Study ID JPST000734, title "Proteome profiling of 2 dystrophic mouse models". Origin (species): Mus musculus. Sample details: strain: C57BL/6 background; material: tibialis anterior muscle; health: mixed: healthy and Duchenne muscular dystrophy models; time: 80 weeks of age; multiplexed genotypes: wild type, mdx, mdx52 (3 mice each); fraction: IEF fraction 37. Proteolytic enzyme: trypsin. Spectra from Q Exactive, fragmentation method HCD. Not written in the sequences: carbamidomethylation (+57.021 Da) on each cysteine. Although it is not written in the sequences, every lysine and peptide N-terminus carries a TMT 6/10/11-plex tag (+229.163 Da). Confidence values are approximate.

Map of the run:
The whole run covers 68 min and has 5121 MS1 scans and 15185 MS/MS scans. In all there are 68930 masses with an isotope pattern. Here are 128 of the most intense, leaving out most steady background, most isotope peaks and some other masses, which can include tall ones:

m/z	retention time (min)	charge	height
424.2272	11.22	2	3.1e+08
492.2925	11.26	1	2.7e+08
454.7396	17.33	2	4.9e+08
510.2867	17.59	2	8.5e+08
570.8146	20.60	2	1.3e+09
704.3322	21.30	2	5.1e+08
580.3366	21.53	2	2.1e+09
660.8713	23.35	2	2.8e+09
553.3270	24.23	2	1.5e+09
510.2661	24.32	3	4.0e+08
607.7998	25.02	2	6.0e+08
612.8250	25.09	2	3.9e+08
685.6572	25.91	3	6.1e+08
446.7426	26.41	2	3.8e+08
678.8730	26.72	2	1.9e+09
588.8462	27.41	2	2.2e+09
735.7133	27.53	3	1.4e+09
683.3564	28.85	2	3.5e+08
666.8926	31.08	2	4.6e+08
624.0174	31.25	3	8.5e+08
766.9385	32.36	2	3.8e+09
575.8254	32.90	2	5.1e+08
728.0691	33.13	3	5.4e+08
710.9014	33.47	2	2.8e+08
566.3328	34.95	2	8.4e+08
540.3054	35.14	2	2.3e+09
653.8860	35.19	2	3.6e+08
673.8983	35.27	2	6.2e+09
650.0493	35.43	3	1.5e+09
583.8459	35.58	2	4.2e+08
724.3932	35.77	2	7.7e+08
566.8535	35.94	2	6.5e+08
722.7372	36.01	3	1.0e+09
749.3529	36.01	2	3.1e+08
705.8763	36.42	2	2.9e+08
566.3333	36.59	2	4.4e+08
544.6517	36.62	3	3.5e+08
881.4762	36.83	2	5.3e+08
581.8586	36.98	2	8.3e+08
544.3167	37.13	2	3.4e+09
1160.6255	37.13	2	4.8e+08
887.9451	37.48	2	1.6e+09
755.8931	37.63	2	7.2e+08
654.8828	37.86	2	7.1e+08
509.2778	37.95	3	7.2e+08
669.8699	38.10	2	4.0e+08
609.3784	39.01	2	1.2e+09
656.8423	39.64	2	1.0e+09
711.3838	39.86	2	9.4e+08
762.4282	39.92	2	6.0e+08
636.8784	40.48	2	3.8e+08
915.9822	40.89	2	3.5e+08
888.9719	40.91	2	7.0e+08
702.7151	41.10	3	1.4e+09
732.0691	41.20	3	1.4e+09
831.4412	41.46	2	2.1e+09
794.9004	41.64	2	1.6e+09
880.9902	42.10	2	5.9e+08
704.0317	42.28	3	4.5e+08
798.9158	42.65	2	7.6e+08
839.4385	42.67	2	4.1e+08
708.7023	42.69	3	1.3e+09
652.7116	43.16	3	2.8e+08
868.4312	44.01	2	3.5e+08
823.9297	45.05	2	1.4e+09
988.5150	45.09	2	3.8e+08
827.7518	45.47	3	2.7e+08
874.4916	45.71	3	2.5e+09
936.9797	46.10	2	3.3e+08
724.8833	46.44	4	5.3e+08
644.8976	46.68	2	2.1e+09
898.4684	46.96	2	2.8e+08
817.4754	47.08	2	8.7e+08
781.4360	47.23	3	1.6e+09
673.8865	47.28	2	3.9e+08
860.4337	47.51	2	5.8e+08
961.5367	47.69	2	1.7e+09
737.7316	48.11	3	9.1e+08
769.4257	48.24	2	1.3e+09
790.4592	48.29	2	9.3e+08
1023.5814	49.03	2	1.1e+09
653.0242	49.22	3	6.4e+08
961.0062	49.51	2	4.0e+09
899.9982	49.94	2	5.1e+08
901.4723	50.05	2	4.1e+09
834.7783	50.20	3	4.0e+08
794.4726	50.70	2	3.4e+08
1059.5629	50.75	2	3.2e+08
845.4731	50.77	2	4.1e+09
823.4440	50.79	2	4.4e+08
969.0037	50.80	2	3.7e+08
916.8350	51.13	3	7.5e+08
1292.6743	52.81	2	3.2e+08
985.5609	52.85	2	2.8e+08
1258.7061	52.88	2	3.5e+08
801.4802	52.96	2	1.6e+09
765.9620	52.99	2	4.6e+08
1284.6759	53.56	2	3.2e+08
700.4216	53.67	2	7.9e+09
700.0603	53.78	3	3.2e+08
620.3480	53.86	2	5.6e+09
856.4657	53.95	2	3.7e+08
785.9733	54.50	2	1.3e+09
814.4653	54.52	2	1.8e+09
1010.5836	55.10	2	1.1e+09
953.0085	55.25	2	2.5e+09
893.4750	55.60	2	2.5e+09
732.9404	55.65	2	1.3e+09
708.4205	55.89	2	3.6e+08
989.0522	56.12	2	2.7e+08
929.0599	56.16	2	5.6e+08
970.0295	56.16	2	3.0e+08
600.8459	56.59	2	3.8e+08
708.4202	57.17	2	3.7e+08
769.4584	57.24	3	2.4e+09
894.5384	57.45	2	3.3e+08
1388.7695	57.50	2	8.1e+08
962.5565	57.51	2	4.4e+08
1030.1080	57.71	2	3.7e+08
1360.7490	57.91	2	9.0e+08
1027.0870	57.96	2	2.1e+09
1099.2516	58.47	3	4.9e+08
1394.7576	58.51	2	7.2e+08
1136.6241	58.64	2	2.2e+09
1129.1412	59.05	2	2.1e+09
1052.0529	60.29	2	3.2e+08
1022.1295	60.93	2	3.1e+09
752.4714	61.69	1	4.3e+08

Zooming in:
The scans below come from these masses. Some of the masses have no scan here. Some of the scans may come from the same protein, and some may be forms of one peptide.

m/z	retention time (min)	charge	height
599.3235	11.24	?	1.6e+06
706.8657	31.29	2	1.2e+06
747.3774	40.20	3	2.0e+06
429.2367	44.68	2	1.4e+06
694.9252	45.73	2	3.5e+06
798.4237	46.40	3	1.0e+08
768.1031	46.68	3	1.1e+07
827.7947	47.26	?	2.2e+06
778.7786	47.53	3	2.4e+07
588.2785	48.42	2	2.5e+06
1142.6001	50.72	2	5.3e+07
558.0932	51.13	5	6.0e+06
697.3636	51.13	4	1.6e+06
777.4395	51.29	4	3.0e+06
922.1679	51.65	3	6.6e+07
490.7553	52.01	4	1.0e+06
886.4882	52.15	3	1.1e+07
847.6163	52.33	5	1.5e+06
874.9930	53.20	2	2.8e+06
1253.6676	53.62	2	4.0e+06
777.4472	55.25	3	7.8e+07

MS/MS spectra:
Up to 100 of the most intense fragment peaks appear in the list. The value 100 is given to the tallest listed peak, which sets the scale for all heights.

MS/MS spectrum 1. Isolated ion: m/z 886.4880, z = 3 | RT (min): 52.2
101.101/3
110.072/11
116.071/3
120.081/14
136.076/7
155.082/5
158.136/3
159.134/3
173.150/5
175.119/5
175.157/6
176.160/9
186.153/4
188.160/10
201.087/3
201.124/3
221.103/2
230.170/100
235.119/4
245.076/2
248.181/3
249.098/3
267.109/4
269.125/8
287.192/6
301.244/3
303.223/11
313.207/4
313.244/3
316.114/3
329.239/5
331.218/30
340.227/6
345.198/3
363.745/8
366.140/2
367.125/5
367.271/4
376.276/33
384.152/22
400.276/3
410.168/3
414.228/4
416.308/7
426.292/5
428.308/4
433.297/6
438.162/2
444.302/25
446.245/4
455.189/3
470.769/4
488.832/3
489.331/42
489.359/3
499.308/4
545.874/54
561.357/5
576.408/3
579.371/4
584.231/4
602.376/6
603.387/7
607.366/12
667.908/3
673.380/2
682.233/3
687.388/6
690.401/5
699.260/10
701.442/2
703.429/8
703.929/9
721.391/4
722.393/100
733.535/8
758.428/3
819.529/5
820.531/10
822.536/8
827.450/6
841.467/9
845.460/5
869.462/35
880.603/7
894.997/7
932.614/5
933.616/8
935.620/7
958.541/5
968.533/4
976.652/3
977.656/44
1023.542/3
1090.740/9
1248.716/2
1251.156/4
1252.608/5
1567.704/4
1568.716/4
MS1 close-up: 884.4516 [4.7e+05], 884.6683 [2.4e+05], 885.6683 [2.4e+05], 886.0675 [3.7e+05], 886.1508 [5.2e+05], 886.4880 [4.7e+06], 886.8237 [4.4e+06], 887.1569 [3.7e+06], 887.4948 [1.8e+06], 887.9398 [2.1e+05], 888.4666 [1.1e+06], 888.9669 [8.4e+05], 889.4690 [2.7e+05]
Best hit: TLYDFPGNDAEDLPFKK [99%]
From: Crk-like protein (Crkl, P47941)
Fragment matches: 120.081 is imm. F; 136.076 is imm. Y; 155.082 is internal-PG; 201.087 is internal-AE; 230.170 is cleaved tag; 245.076 is internal-ED; 269.125 is internal-PGN; 303.223 is a1; 316.114 is internal-DAE; 331.218 is b1; 367.271 is y2^2; 376.276 is y1; 384.152 is internal-PGND; 416.308 is a2; 426.292 is b2-H2O; 444.302 is b2; 455.189 is internal-PGNDA; 489.331 is y4^2; 545.874 is y5^2; 579.371 is a3; 584.231 is internal-PGNDAE; 603.387 is y6^2; 607.366 is b3; 667.908 is y7^2; 703.429 is y8^2; 703.929 is y8^2 M+1; 722.393 is b4; 733.535 is y2; 841.467 is a5; 869.462 is b5; 880.603 is y3; 894.997 is y12^2; 968.533 is y13^2; 977.656 is y4; 1023.542 is b7; 1090.740 is y5; 1252.608 is b9; 1567.704 is b12; 1568.716 is b12 M+1

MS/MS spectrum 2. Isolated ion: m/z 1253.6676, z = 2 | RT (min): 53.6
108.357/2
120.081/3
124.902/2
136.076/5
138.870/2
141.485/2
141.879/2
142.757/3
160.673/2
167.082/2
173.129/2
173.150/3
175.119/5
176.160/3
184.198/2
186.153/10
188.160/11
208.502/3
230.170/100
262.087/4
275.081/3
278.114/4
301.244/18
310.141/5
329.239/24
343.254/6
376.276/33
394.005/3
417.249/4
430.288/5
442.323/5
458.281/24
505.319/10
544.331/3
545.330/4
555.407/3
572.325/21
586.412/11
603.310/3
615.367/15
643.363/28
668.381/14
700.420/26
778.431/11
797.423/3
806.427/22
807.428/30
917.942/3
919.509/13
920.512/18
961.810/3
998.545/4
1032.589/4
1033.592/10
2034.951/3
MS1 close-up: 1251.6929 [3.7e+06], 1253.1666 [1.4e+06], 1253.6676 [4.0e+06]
Best hit: VENAYILTCNVSLEYEK selected as M+3 [98%]
From: T-complex protein 1 subunit zeta (Cct6a, P80317)
Fragment matches: 136.076 is imm. Y; 230.170 is cleaved tag; 262.087 is internal-TC; 275.081 is internal-CN; 301.244 is a1; 329.239 is b1; 376.276 is y1; 430.288 is a2; 458.281 is b2; 505.319 is y2; 544.331 is a3; 545.330 is a3 M+1; 572.325 is b3; 615.367 is a4; 643.363 is b4; 668.381 is y3; 778.431 is a5; 797.423 is y4; 806.427 is b5; 807.428 is b5 M+1; 919.509 is b6; 920.512 is b6 M+1; 1032.589 is b7; 1033.592 is b7 M+1

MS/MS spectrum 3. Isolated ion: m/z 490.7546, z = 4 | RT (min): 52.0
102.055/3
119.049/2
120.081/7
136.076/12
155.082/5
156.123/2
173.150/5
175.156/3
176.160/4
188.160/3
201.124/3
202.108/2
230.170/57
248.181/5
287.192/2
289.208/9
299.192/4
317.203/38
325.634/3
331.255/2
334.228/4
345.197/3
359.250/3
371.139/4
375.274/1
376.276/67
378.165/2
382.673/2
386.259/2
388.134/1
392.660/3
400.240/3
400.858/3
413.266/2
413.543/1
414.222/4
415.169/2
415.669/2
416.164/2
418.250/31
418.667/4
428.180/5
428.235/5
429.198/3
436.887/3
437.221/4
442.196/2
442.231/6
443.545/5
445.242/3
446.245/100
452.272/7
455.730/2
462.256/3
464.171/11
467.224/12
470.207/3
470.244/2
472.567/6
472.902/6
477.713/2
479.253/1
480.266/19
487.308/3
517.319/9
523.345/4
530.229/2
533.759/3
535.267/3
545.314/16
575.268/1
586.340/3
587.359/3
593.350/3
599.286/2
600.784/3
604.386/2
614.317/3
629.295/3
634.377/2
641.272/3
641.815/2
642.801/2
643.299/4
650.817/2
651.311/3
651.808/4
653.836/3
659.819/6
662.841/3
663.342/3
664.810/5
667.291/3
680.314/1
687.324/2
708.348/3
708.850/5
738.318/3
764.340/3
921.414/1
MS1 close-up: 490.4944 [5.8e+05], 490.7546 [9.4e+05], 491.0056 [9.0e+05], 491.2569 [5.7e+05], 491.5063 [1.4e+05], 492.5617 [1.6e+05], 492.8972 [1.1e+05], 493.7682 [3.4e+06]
Best hit: SEVPGIFCAGADLK + a calcium ion in place of two protons (+37.947 Da) (site open) [40%]; or something else [60%]
From: Methylglutaconyl-CoA hydratase, mitochondrial (Auh, Q9JLZ3), if the peptide is right
Fragment matches: 102.055 is imm. E; 120.081 is imm. F; 155.082 is internal-PG; 230.170 is cleaved tag; 289.208 is a1; 317.203 is b1; 359.250 is y1-NH3; 376.276 is y1; 418.250 is a2; 428.235 is b2-H2O; 446.245 is b2; 517.319 is a3; 545.314 is b3; 575.268 is internal-PGIFC; 650.817 is y10-H2O^2; 651.311 is y10-NH3^2; 651.808 is y10-NH3^2 M+1; 659.819 is y10^2; 708.348 is y11^2

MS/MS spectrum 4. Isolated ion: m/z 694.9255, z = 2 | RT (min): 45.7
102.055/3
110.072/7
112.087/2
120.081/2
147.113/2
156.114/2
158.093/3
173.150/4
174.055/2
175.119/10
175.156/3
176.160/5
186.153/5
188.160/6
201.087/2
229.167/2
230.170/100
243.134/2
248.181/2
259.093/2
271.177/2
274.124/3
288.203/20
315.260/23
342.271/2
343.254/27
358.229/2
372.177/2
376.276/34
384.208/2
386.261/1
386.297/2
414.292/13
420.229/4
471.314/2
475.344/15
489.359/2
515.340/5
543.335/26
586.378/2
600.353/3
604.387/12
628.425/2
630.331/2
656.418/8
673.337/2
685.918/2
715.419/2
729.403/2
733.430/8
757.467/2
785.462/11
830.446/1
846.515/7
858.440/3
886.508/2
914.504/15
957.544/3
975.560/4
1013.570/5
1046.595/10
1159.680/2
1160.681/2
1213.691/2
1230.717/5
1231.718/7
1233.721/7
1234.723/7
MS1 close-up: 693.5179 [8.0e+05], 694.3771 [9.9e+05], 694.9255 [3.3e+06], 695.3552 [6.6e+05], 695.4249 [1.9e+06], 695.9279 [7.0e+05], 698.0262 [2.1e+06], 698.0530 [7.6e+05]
Best hit: IAQ(+0.98)LEEVK [99%]
From: ATP synthase peripheral stalk subunit b, mitochondrial (Atp5pb, Q9CQQ7)
Fragment matches: 102.055 is imm. E; 201.087 is internal-AQ(+0.98); 230.170 is cleaved tag; 243.134 is internal-Q(+0.98)L; 259.093 is internal-EE; 315.260 is a1; 343.254 is b1; 372.177 is internal-Q(+0.98)LE; 376.276 is y1; 386.297 is a2; 414.292 is b2; 475.344 is y2; 515.340 is a3; 543.335 is b3; 586.378 is y3-H2O; 604.387 is y3; 628.425 is a4; 656.418 is b4; 685.918 is p-H2O^2; 715.419 is y4-H2O; 733.430 is y4; 757.467 is a5; 785.462 is b5; 846.515 is y5; 886.508 is a6; 914.504 is b6; 957.544 is y6-H2O; 975.560 is y6; 1013.570 is b7; 1046.595 is y7

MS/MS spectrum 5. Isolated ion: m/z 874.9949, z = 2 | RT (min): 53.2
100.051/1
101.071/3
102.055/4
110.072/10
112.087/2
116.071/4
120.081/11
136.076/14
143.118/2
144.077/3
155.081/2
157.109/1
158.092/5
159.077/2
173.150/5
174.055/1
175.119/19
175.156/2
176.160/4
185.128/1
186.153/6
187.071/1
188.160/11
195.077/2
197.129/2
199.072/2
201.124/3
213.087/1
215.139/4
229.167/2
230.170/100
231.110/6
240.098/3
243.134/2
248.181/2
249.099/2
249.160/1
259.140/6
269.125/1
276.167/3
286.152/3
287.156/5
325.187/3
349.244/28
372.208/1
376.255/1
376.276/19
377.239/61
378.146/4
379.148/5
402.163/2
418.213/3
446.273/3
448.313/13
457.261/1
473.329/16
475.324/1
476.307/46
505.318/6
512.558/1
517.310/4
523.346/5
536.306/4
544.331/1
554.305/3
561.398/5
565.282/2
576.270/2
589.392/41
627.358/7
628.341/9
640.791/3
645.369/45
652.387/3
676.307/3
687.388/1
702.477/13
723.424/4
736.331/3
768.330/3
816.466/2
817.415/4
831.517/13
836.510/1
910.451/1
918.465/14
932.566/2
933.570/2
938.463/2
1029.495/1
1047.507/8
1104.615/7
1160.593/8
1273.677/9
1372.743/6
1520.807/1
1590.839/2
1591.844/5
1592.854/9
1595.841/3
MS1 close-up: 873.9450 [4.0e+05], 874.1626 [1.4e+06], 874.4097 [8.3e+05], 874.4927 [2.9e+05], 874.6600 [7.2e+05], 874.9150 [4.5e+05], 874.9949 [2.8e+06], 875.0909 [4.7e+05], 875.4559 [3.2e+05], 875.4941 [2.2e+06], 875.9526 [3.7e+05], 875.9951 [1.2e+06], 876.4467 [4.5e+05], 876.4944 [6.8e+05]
Best hit: FVLLETGDQAGITR [99%]
From: Zinc finger CCCH-type antiviral protein 1 (Zc3hav1, Q3UPF5)
Fragment matches: 101.071 is imm. Q; 102.055 is imm. E; 112.087 is imm. R-NH3; 120.081 is imm. F; 157.109 is y1-H2O; 158.092 is y1-NH3; 159.077 is internal-TG; 175.119 is y1; 197.129 is internal-IT-H2O; 215.139 is internal-IT; 230.170 is cleaved tag; 243.134 is internal-LE; 259.140 is y2-NH3; 276.167 is y2; 349.244 is a1; 377.239 is b1; 402.163 is internal-TGDQ; 446.273 is y4; 448.313 is a2; 476.307 is b2; 517.310 is y5; 561.398 is a3; 589.392 is b3; 627.358 is y6-H2O; 628.341 is y6-NH3; 645.369 is y6; 702.477 is b4; 817.415 is y8; 831.517 is b5; 918.465 is y9; 932.566 is b6; 933.570 is b6 M+1; 1029.495 is y10-H2O; 1047.507 is y10; 1104.615 is b8; 1160.593 is y11; 1273.677 is y12; 1372.743 is y13

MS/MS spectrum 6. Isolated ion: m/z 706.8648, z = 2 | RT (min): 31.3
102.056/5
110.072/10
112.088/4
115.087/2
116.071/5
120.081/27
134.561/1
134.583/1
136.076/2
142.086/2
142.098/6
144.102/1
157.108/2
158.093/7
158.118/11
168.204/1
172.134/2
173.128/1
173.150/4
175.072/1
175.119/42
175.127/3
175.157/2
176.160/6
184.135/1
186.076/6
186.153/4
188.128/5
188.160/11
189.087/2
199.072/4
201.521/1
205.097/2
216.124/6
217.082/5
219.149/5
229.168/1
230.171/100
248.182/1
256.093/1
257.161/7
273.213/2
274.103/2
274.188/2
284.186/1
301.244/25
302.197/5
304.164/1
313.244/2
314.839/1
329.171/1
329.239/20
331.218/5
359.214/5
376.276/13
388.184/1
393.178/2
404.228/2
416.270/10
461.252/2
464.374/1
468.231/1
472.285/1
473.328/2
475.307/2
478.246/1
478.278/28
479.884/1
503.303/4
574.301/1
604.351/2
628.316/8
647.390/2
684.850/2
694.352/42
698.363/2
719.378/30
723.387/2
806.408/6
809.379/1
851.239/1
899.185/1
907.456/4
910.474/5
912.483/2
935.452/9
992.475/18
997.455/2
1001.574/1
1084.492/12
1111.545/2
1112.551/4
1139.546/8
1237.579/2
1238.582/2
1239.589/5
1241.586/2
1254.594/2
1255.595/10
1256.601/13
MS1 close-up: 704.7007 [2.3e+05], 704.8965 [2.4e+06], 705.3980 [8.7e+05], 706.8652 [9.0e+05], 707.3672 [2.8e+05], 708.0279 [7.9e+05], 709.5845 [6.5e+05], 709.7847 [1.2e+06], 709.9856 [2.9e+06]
Best hit: VSSTDSEGFVR [99%]
From: Up-regulator of cell proliferation (Urgcp, Q5NCI0)
Fragment matches: 102.056 is imm. E; 112.088 is imm. R-NH3; 120.081 is imm. F; 157.108 is y1-H2O; 158.093 is y1-NH3; 175.072 is internal-SS; 175.119 is y1; 189.087 is internal-ST; 199.072 is internal-TD-H2O; 205.097 is internal-GF; 217.082 is internal-TD; 230.171 is cleaved tag; 256.093 is internal-SEG-H2O; 257.161 is y2-NH3; 274.103 is internal-SEG; 274.188 is y2; 301.244 is a1; 304.164 is y5^2; 329.239 is b1; 404.228 is y3-NH3; 416.270 is b2; 461.252 is y4-NH3; 475.307 is a3; 478.278 is y4; 503.303 is b3; 604.351 is b4; 694.352 is y6; 719.378 is b5; 806.408 is b6; 809.379 is y7; 907.456 is a7; 935.452 is b7; 992.475 is b8; 997.455 is y9; 1084.492 is y10; 1111.545 is a9; 1139.546 is b9

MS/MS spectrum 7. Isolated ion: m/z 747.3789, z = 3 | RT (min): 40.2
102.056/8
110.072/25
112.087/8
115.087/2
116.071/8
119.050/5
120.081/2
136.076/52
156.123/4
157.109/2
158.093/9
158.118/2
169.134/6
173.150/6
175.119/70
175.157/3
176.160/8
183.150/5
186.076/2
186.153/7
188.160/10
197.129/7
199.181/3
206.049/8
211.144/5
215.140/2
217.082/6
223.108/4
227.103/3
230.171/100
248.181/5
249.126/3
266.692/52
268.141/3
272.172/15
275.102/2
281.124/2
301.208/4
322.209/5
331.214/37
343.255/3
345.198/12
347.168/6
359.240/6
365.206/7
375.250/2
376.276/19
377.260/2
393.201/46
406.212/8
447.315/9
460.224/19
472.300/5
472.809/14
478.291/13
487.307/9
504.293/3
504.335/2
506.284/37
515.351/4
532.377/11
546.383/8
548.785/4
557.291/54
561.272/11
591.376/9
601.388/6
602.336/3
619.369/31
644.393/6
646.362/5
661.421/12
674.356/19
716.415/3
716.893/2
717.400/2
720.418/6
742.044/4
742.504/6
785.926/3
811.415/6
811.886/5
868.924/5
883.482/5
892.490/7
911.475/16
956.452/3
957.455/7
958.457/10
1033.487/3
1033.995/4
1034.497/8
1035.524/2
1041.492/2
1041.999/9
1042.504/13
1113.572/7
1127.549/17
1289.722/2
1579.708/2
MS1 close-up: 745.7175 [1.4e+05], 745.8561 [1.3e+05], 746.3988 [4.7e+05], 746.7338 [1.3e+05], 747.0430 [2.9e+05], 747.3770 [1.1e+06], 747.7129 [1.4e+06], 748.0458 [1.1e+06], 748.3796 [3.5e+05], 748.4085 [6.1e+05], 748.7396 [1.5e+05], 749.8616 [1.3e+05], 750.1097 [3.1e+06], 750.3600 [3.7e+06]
Best hit: M(+31.99)LLEYTDSSYDEKR [90%]
From: Glutathione S-transferase Mu 1 (Gstm1, P10649)
Fragment matches: 102.056 is imm. E; 112.087 is imm. R-NH3; 136.076 is imm. Y; 157.109 is y1-H2O; 158.093 is y1-NH3; 175.119 is y1; 217.082 is internal-TD; 230.171 is cleaved tag; 266.692 is y2^2; 322.209 is y3-H2O^2; 331.214 is y3^2; 365.206 is a1; 393.201 is b1; 478.291 is a2; 487.307 is internal-EK; 506.284 is b2; 515.351 is y2-NH3; 532.377 is y2; 557.291 is y7^2; 591.376 is a3; 602.336 is internal-DEK; 619.369 is b3; 644.393 is y3-NH3; 661.421 is y3; 883.482 is a5; 911.475 is b5; 1113.572 is y7; 1127.549 is b7; 1579.708 is b11

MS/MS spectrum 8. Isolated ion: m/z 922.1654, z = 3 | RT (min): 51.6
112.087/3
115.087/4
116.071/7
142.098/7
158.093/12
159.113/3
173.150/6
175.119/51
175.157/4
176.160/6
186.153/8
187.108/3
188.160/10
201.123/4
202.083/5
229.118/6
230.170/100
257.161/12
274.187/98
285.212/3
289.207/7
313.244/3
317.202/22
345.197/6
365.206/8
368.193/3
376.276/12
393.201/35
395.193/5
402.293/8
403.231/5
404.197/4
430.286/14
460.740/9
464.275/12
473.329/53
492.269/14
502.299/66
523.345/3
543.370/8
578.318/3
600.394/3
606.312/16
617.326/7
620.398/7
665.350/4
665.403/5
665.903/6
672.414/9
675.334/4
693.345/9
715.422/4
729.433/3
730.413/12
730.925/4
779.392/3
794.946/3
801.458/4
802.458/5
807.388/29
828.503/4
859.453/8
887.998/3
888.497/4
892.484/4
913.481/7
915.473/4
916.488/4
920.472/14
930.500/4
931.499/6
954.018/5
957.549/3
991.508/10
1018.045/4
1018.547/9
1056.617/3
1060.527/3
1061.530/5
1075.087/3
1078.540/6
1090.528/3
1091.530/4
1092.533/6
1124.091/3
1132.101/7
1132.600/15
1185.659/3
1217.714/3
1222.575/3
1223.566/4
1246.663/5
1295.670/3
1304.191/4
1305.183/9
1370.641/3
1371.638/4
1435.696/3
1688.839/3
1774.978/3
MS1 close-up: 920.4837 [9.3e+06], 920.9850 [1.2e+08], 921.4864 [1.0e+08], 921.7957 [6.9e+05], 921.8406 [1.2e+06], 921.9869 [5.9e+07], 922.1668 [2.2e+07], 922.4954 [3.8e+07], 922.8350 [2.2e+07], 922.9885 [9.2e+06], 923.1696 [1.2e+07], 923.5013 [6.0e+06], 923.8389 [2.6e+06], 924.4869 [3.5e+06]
Best hit: M(+31.99)VNSNLASVEELKEIDVEVR [90%]
From: Pyruvate dehydrogenase E1 component subunit alpha, somatic form, mitochondrial (Pdha1, P35486)
Fragment matches: 112.087 is imm. R-NH3; 158.093 is y1-NH3; 159.113 is internal-SV-CO; 175.119 is y1; 187.108 is internal-SV; 201.123 is internal-VE-CO; 202.083 is internal-NS; 229.118 is internal-VE; 230.170 is cleaved tag; 257.161 is y2-NH3; 274.187 is y2; 365.206 is a1; 393.201 is b1; 403.231 is y3; 464.275 is a2; 492.269 is b2; 502.299 is y4; 578.318 is a3; 600.394 is internal-ELK; 606.312 is b3; 617.326 is y5; 665.350 is a4; 665.403 is y9^2; 665.903 is y9^2 M+1; 675.334 is b4-H2O; 693.345 is b4; 715.422 is internal-KEID; 729.433 is internal-EELK; 730.413 is y6; 779.392 is a5; 807.388 is b5; 859.453 is y7; 916.488 is p-NH3^3; 920.472 is b6; 991.508 is b7; 1018.045 is b14^2; 1018.547 is b14^2 M+1; 1060.527 is b8-H2O; 1078.540 is b8; 1132.101 is b16^2; 1132.600 is b16^2 M+1; 1435.696 is b11

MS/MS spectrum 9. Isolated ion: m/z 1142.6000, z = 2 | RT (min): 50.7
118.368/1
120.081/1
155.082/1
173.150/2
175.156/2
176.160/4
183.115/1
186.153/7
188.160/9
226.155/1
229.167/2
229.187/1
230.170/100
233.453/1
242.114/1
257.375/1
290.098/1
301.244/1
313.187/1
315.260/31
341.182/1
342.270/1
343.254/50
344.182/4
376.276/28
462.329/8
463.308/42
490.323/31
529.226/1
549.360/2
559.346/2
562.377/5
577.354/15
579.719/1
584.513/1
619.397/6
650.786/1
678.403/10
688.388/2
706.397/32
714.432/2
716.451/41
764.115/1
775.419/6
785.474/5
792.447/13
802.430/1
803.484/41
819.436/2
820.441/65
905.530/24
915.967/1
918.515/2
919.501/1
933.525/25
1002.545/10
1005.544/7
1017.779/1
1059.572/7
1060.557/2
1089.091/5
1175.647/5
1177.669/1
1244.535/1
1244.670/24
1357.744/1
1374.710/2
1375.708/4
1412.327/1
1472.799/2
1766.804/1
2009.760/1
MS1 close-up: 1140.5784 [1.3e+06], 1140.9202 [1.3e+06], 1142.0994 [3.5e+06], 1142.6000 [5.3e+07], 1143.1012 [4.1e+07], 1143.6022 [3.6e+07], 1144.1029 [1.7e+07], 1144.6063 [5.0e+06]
Best hit: no peptide assigned

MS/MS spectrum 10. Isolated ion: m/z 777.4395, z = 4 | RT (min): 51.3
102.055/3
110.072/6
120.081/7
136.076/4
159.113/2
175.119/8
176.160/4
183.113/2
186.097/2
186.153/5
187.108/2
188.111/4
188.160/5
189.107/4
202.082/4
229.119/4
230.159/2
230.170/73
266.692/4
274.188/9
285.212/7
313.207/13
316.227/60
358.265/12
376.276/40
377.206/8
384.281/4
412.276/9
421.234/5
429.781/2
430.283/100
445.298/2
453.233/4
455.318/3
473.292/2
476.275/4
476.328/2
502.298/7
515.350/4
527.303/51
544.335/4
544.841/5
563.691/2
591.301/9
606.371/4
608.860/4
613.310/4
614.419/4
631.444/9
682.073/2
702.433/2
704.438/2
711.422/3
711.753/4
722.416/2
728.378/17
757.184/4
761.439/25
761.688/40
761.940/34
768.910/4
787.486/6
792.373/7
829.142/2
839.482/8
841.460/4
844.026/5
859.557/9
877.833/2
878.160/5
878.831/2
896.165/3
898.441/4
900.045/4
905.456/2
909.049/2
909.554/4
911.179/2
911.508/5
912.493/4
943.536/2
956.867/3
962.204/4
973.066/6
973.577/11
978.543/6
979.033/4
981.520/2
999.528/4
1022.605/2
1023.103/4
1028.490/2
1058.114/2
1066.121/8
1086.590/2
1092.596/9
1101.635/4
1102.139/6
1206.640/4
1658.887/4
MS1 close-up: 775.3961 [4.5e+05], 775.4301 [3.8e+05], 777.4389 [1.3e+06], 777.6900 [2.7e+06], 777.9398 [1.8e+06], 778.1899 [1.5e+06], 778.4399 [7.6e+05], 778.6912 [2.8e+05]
Best hit: M(+15.99)VN(+0.98)SNLASVEELKEIDVEVRK [95%]
From: Pyruvate dehydrogenase E1 component subunit alpha, somatic form, mitochondrial (Pdha1, P35486)
Fragment matches: 102.055 is imm. E; 230.170 is cleaved tag; 266.692 is y2^2; 316.227 is y3^2; 358.265 is y1-H2O; 376.276 is y1; 377.206 is b1; 412.276 is b2-CH4SO; 430.283 is y5^2; 476.275 is b2; 515.350 is y2-NH3; 527.303 is b3-CH4SO; 544.335 is y7^2; 591.301 is b3; 608.860 is y8^2; 614.419 is y3-NH3; 631.444 is y3; 682.073 is y13^3; 728.378 is b5-CH4SO; 761.439 is p-CH4SO^4; 761.688 is p-CH4SO^4 M+1; 761.940 is p-CH4SO^4 M+2; 787.486 is y9^2; 792.373 is b5; 839.482 is y18^3; 841.460 is b6-CH4SO; 844.026 is y10^2; 859.557 is y5; 877.833 is y19^3; 878.160 is y19^3 M+1; 900.045 is y11-NH3^2; 905.456 is b6; 912.493 is b7-CH4SO; 973.066 is y12^2; 999.528 is b8-CH4SO; 1022.605 is y13^2; 1023.103 is y13^2 M+1; 1066.121 is y14^2; 1101.635 is y15^2; 1102.139 is y15^2 M+1

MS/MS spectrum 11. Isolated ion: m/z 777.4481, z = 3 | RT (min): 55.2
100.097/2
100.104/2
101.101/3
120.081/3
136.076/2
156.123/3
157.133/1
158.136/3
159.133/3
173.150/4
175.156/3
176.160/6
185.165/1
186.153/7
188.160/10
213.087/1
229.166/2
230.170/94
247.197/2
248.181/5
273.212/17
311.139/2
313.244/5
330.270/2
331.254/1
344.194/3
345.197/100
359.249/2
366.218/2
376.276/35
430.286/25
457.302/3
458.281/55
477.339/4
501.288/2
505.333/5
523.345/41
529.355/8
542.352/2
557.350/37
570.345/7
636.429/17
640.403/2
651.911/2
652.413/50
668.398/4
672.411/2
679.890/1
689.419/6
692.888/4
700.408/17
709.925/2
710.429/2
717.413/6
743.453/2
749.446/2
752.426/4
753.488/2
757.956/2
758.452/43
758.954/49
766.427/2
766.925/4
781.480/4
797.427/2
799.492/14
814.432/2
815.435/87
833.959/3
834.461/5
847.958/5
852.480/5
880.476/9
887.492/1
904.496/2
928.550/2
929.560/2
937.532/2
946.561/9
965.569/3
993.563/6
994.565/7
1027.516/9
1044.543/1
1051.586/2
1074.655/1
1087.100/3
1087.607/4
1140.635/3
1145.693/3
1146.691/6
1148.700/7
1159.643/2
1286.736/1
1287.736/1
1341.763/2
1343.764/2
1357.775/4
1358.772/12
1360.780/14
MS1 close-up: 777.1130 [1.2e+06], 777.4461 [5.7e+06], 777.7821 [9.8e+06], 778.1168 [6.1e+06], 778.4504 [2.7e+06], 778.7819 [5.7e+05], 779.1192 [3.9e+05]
Best hit: DIVE(+14.02)DPDKFYIFK [90%]
From: Isoform 2 of Sarcalumenin (Srl, Q7TQ48-1) (or a close relative)
Fragment matches: 120.081 is imm. F; 136.076 is imm. Y; 213.087 is internal-DP; 230.170 is cleaved tag; 311.139 is internal-FY; 345.197 is b1; 359.249 is y1-NH3; 376.276 is y1; 430.286 is a2; 458.281 is b2; 505.333 is y2-H2O; 523.345 is y2; 529.355 is a3; 557.350 is b3; 570.345 is internal-PDK; 636.429 is y3; 652.413 is y6^2; 668.398 is internal-KFY; 672.411 is a4; 692.888 is b8^2; 700.408 is b4; 709.925 is y7^2; 710.429 is y7^2 M+1; 717.413 is internal-PDKF; 749.446 is y8-H2O^2; 758.452 is y8^2; 758.954 is y8^2 M+1; 766.427 is b9^2; 766.925 is b9^2 M+1; 781.480 is y4-H2O; 797.427 is b5-H2O; 799.492 is y4; 815.435 is b5; 847.958 is b10^2; 880.476 is internal-PDKFY; 887.492 is y10^2; 904.496 is b11^2; 946.561 is y5; 993.563 is y12^2; 1027.516 is b7

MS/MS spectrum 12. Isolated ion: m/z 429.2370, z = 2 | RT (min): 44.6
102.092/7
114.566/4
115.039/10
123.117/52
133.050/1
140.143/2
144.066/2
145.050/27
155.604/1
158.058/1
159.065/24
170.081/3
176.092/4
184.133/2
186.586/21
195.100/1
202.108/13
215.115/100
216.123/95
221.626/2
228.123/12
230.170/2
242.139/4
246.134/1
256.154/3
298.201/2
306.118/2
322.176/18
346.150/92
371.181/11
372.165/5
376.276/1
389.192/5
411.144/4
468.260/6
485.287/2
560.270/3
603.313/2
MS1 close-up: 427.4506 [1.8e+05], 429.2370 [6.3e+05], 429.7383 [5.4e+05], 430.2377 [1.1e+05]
Best hit: unknown

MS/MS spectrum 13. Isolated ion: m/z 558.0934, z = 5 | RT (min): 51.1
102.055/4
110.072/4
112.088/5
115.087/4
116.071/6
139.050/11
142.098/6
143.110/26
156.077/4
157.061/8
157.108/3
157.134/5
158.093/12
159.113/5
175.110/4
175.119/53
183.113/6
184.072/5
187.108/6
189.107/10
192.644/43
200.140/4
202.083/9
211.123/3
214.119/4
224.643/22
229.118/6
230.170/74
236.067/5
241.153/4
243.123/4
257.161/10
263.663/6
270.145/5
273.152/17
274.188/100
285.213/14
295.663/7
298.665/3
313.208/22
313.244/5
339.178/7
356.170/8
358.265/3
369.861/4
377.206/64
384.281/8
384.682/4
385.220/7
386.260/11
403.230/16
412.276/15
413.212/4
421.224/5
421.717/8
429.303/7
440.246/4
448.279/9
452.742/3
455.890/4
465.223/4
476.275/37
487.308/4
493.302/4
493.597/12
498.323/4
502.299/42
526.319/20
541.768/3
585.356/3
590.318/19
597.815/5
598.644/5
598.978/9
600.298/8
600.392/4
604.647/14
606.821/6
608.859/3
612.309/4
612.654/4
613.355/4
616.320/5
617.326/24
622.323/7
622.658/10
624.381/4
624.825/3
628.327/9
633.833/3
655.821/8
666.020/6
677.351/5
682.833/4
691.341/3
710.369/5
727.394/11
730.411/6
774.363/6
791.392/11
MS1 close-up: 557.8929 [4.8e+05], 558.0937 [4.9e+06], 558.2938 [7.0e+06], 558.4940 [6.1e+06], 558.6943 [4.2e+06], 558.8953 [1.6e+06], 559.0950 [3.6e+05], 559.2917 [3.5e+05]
Compared with scan 8, the neutral mass is about 21.96 Da heavier. Shared peaks include that scan's y1, y2, y3, y4, y5 and y6.
Best hit: M(+15.99)VNSNLASVEELKEIDVEVR + a calcium ion in place of two protons (+37.947 Da) (site open) [90%]
From: Pyruvate dehydrogenase E1 component subunit alpha, somatic form, mitochondrial (Pdha1, P35486)
Fragment matches: 102.055 is imm. E; 112.088 is imm. R-NH3; 157.108 is y1-H2O; 158.093 is y1-NH3; 159.113 is internal-SV-CO; 175.119 is y1; 184.072 is internal-NS-H2O; 187.108 is internal-SV; 202.083 is internal-NS; 214.119 is internal-VN; 229.118 is internal-ID; 230.170 is cleaved tag; 257.161 is y2-NH3; 274.188 is y2; 377.206 is b1; 385.220 is y3-H2O; 403.230 is y3; 412.276 is b2-CH4SO; 421.224 is y7-H2O^2; 421.717 is y7-NH3^2; 448.279 is a2; 476.275 is b2; 487.308 is internal-KE; 502.299 is y4; 526.319 is b3-CH4SO; 590.318 is b3; 600.298 is y5-NH3; 600.392 is internal-ELK; 604.647 is y13^3; 608.859 is y8^2; 613.355 is b4-CH4SO; 617.326 is y5; 628.327 is y14^3; 666.020 is y15^3; 677.351 is b4; 727.394 is b5-CH4SO; 730.411 is y6; 774.363 is b5-NH3; 791.392 is b5

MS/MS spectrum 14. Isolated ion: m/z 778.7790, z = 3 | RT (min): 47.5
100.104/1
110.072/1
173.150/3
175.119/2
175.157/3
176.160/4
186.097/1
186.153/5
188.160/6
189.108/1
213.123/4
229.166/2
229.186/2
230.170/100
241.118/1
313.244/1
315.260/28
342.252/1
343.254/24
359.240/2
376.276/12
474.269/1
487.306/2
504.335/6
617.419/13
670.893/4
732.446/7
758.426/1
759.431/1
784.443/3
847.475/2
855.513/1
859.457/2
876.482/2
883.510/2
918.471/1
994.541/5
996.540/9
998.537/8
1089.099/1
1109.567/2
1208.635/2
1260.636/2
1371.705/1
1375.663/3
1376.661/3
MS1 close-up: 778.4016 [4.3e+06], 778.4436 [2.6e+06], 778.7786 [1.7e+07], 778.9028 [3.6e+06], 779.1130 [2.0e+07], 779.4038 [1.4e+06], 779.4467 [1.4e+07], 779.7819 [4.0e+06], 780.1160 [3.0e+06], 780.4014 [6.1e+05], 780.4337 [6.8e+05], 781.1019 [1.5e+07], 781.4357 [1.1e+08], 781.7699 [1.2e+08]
Best hit: IPE(+14.02)GEKVDFDDIQK [75%]; or IPEGE(+14.02)KVDFDDIQK [15%]
These differ only in where the modification sits.
From: Troponin T, fast skeletal muscle (Tnnt3, Q9QZ47)
Fragment matches, assuming the first: 213.123 is internal-PE(+14.02)-CO; 230.170 is cleaved tag; 241.118 is internal-PE(+14.02); 315.260 is a1; 343.254 is b1; 376.276 is y1; 487.306 is y2-NH3; 504.335 is y2; 617.419 is y3; 670.893 is b8^2; 732.446 is y4; 784.443 is internal-PE(+14.02)GEK; 847.475 is y5; 859.457 is b11^2; 876.482 is y11^2; 883.510 is internal-PE(+14.02)GEKV; 994.541 is y6; 996.540 is y13^2; 1109.567 is y7; 1208.635 is y8

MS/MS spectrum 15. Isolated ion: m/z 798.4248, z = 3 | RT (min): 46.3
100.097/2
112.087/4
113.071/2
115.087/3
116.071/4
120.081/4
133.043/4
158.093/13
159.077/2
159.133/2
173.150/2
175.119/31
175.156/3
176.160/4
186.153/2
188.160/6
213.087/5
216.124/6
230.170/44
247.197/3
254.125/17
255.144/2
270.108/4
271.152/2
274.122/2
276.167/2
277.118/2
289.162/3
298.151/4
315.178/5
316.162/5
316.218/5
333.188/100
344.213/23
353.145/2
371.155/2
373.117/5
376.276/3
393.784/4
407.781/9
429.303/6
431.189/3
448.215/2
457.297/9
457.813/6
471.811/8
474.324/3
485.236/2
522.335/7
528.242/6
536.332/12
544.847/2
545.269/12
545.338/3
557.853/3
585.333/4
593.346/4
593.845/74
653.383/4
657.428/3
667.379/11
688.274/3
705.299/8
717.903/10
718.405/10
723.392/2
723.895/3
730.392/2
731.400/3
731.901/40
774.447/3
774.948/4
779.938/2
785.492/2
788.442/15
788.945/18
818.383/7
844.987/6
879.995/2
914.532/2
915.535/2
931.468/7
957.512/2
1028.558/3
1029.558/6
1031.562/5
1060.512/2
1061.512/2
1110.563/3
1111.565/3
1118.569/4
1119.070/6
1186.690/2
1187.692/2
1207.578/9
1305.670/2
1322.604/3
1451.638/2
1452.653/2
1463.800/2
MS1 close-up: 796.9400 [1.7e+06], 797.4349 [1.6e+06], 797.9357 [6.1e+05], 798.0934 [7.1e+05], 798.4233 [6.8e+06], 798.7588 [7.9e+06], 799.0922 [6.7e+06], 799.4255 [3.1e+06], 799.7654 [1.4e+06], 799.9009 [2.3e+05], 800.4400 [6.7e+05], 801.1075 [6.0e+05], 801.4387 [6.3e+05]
Best hit: NLKQEDFELLCPDGTR [99%]
From: Serotransferrin (Tf, Q921I1)
Fragment matches: 112.087 is imm. R-NH3; 120.081 is imm. F; 133.043 is imm. C(cam); 158.093 is y1-NH3; 159.077 is internal-GT; 175.119 is y1; 213.087 is internal-PD; 230.170 is cleaved tag; 270.108 is internal-PDG; 274.122 is internal-LC; 276.167 is y2; 277.118 is internal-FE; 315.178 is y3-H2O; 316.162 is y3-NH3; 316.218 is a1; 333.188 is y3; 344.213 is b1; 371.155 is internal-PDGT; 373.117 is internal-CPD; 407.781 is b3^2; 429.303 is a2; 431.189 is y4-NH3; 448.215 is y4; 457.297 is b2; 471.811 is b4^2; 528.242 is y5-NH3; 536.332 is b5^2; 545.269 is y5; 585.333 is b6-NH3^2; 593.845 is b6^2; 667.379 is b7^2; 688.274 is y6-NH3; 705.299 is y6; 723.392 is b8-NH3^2; 723.895 is b8-NH3^2 M+1; 730.392 is internal-KQED; 731.901 is b8^2; 788.442 is b9^2; 788.945 is b9^2 M+1; 818.383 is y7; 844.987 is b10^2; 931.468 is y8; 1060.512 is y9; 1061.512 is y9 M+1; 1186.690 is b6; 1187.692 is b6 M+1; 1207.578 is y10; 1322.604 is y11; 1451.638 is y12; 1452.653 is y12 M+1

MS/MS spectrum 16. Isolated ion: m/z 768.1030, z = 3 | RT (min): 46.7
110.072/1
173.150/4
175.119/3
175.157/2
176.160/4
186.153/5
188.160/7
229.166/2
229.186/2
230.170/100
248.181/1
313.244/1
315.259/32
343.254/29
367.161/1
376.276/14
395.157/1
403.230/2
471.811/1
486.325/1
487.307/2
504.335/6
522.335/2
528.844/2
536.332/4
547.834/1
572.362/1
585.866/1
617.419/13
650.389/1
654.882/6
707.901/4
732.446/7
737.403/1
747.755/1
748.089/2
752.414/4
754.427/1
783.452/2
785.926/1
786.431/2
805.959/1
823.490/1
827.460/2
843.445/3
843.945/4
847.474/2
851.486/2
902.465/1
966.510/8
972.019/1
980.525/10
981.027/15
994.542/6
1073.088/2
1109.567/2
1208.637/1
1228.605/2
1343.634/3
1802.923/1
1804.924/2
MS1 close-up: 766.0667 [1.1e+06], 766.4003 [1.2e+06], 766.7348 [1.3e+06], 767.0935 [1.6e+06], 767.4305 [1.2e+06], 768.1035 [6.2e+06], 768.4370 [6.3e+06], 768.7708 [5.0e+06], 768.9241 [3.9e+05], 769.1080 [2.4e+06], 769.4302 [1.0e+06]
Best hit: IPE(-18.01)GEKVDFDDIQK [45%]; or IPEGE(-18.01)KVDFDDIQK [45%]
These differ only in where the modification sits.
From: Troponin T, fast skeletal muscle (Tnnt3, Q9QZ47)
Fragment matches, assuming the first: 230.170 is cleaved tag; 315.259 is a1; 343.254 is b1; 376.276 is y1; 395.157 is internal-PE(-18.01)GE; 486.325 is y2-H2O; 487.307 is y2-NH3; 504.335 is y2; 547.834 is b6^2; 572.362 is internal-KVD; 617.419 is y3; 654.882 is b8^2; 732.446 is y4; 737.403 is b5; 752.414 is internal-PE(-18.01)GEK; 783.452 is y9^2; 785.926 is b10^2; 786.431 is b10^2 M+1; 843.445 is b11^2; 843.945 is b11^2 M+1; 847.474 is y5; 851.486 is internal-PE(-18.01)GEKV; 972.019 is y13-NH3^2; 980.525 is y13^2; 981.027 is y13^2 M+1; 994.542 is y6; 1109.567 is y7; 1208.637 is y8

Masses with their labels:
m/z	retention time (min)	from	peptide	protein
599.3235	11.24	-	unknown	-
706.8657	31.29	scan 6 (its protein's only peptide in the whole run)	VSSTDSEGFVR	Urgcp (rests on one peptide)
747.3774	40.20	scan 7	M(+31.99)LLEYTDSSYDEKR	Gstm1
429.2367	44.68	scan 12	unknown	-
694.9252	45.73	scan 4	IAQ(+0.98)LEEVK	Atp5pb
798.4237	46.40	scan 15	NLKQEDFELLCPDGTR	Tf
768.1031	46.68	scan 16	IPE(-18.01)GEKVDFDDIQK (site uncertain)	Tnnt3
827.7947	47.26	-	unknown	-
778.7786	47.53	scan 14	IPE(+14.02)GEKVDFDDIQK (site uncertain)	Tnnt3
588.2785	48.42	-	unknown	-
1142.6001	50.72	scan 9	unknown	-
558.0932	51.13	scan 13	M(+15.99)VNSNLASVEELKEIDVEVR and a calcium ion in place of two protons (+37.947 Da), position not fixed by the fragments	Pdha1
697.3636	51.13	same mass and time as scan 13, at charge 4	M(+15.99)VNSNLASVEELKEIDVEVR plus a calcium ion in place of two protons (+37.947 Da), site not determined	Pdha1
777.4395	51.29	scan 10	M(+15.99)VN(+0.98)SNLASVEELKEIDVEVRK	Pdha1
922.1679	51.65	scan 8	M(+31.99)VNSNLASVEELKEIDVEVR	Pdha1
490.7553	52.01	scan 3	SEVPGIFCAGADLK plus a calcium ion in place of two protons (+37.947 Da), site not determined (only a guess)	Auh, if the peptide is right
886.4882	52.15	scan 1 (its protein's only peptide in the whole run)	TLYDFPGNDAEDLPFKK	Crkl (rests on one peptide)
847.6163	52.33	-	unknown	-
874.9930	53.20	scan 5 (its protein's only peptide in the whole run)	FVLLETGDQAGITR	Zc3hav1 (rests on one peptide)
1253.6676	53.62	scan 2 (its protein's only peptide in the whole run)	VENAYILTCNVSLEYEK selected as M+3	Cct6a (rests on one peptide)
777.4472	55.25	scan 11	DIVE(+14.02)DPDKFYIFK	Srl (or a close relative)

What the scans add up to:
- Scans 8, 10 and 13: 2 peptides of Pyruvate dehydrogenase E1 component subunit alpha, somatic form, mitochondrial (Pdha1, P35486). These scans cover residues 324-344 of its 390 residues.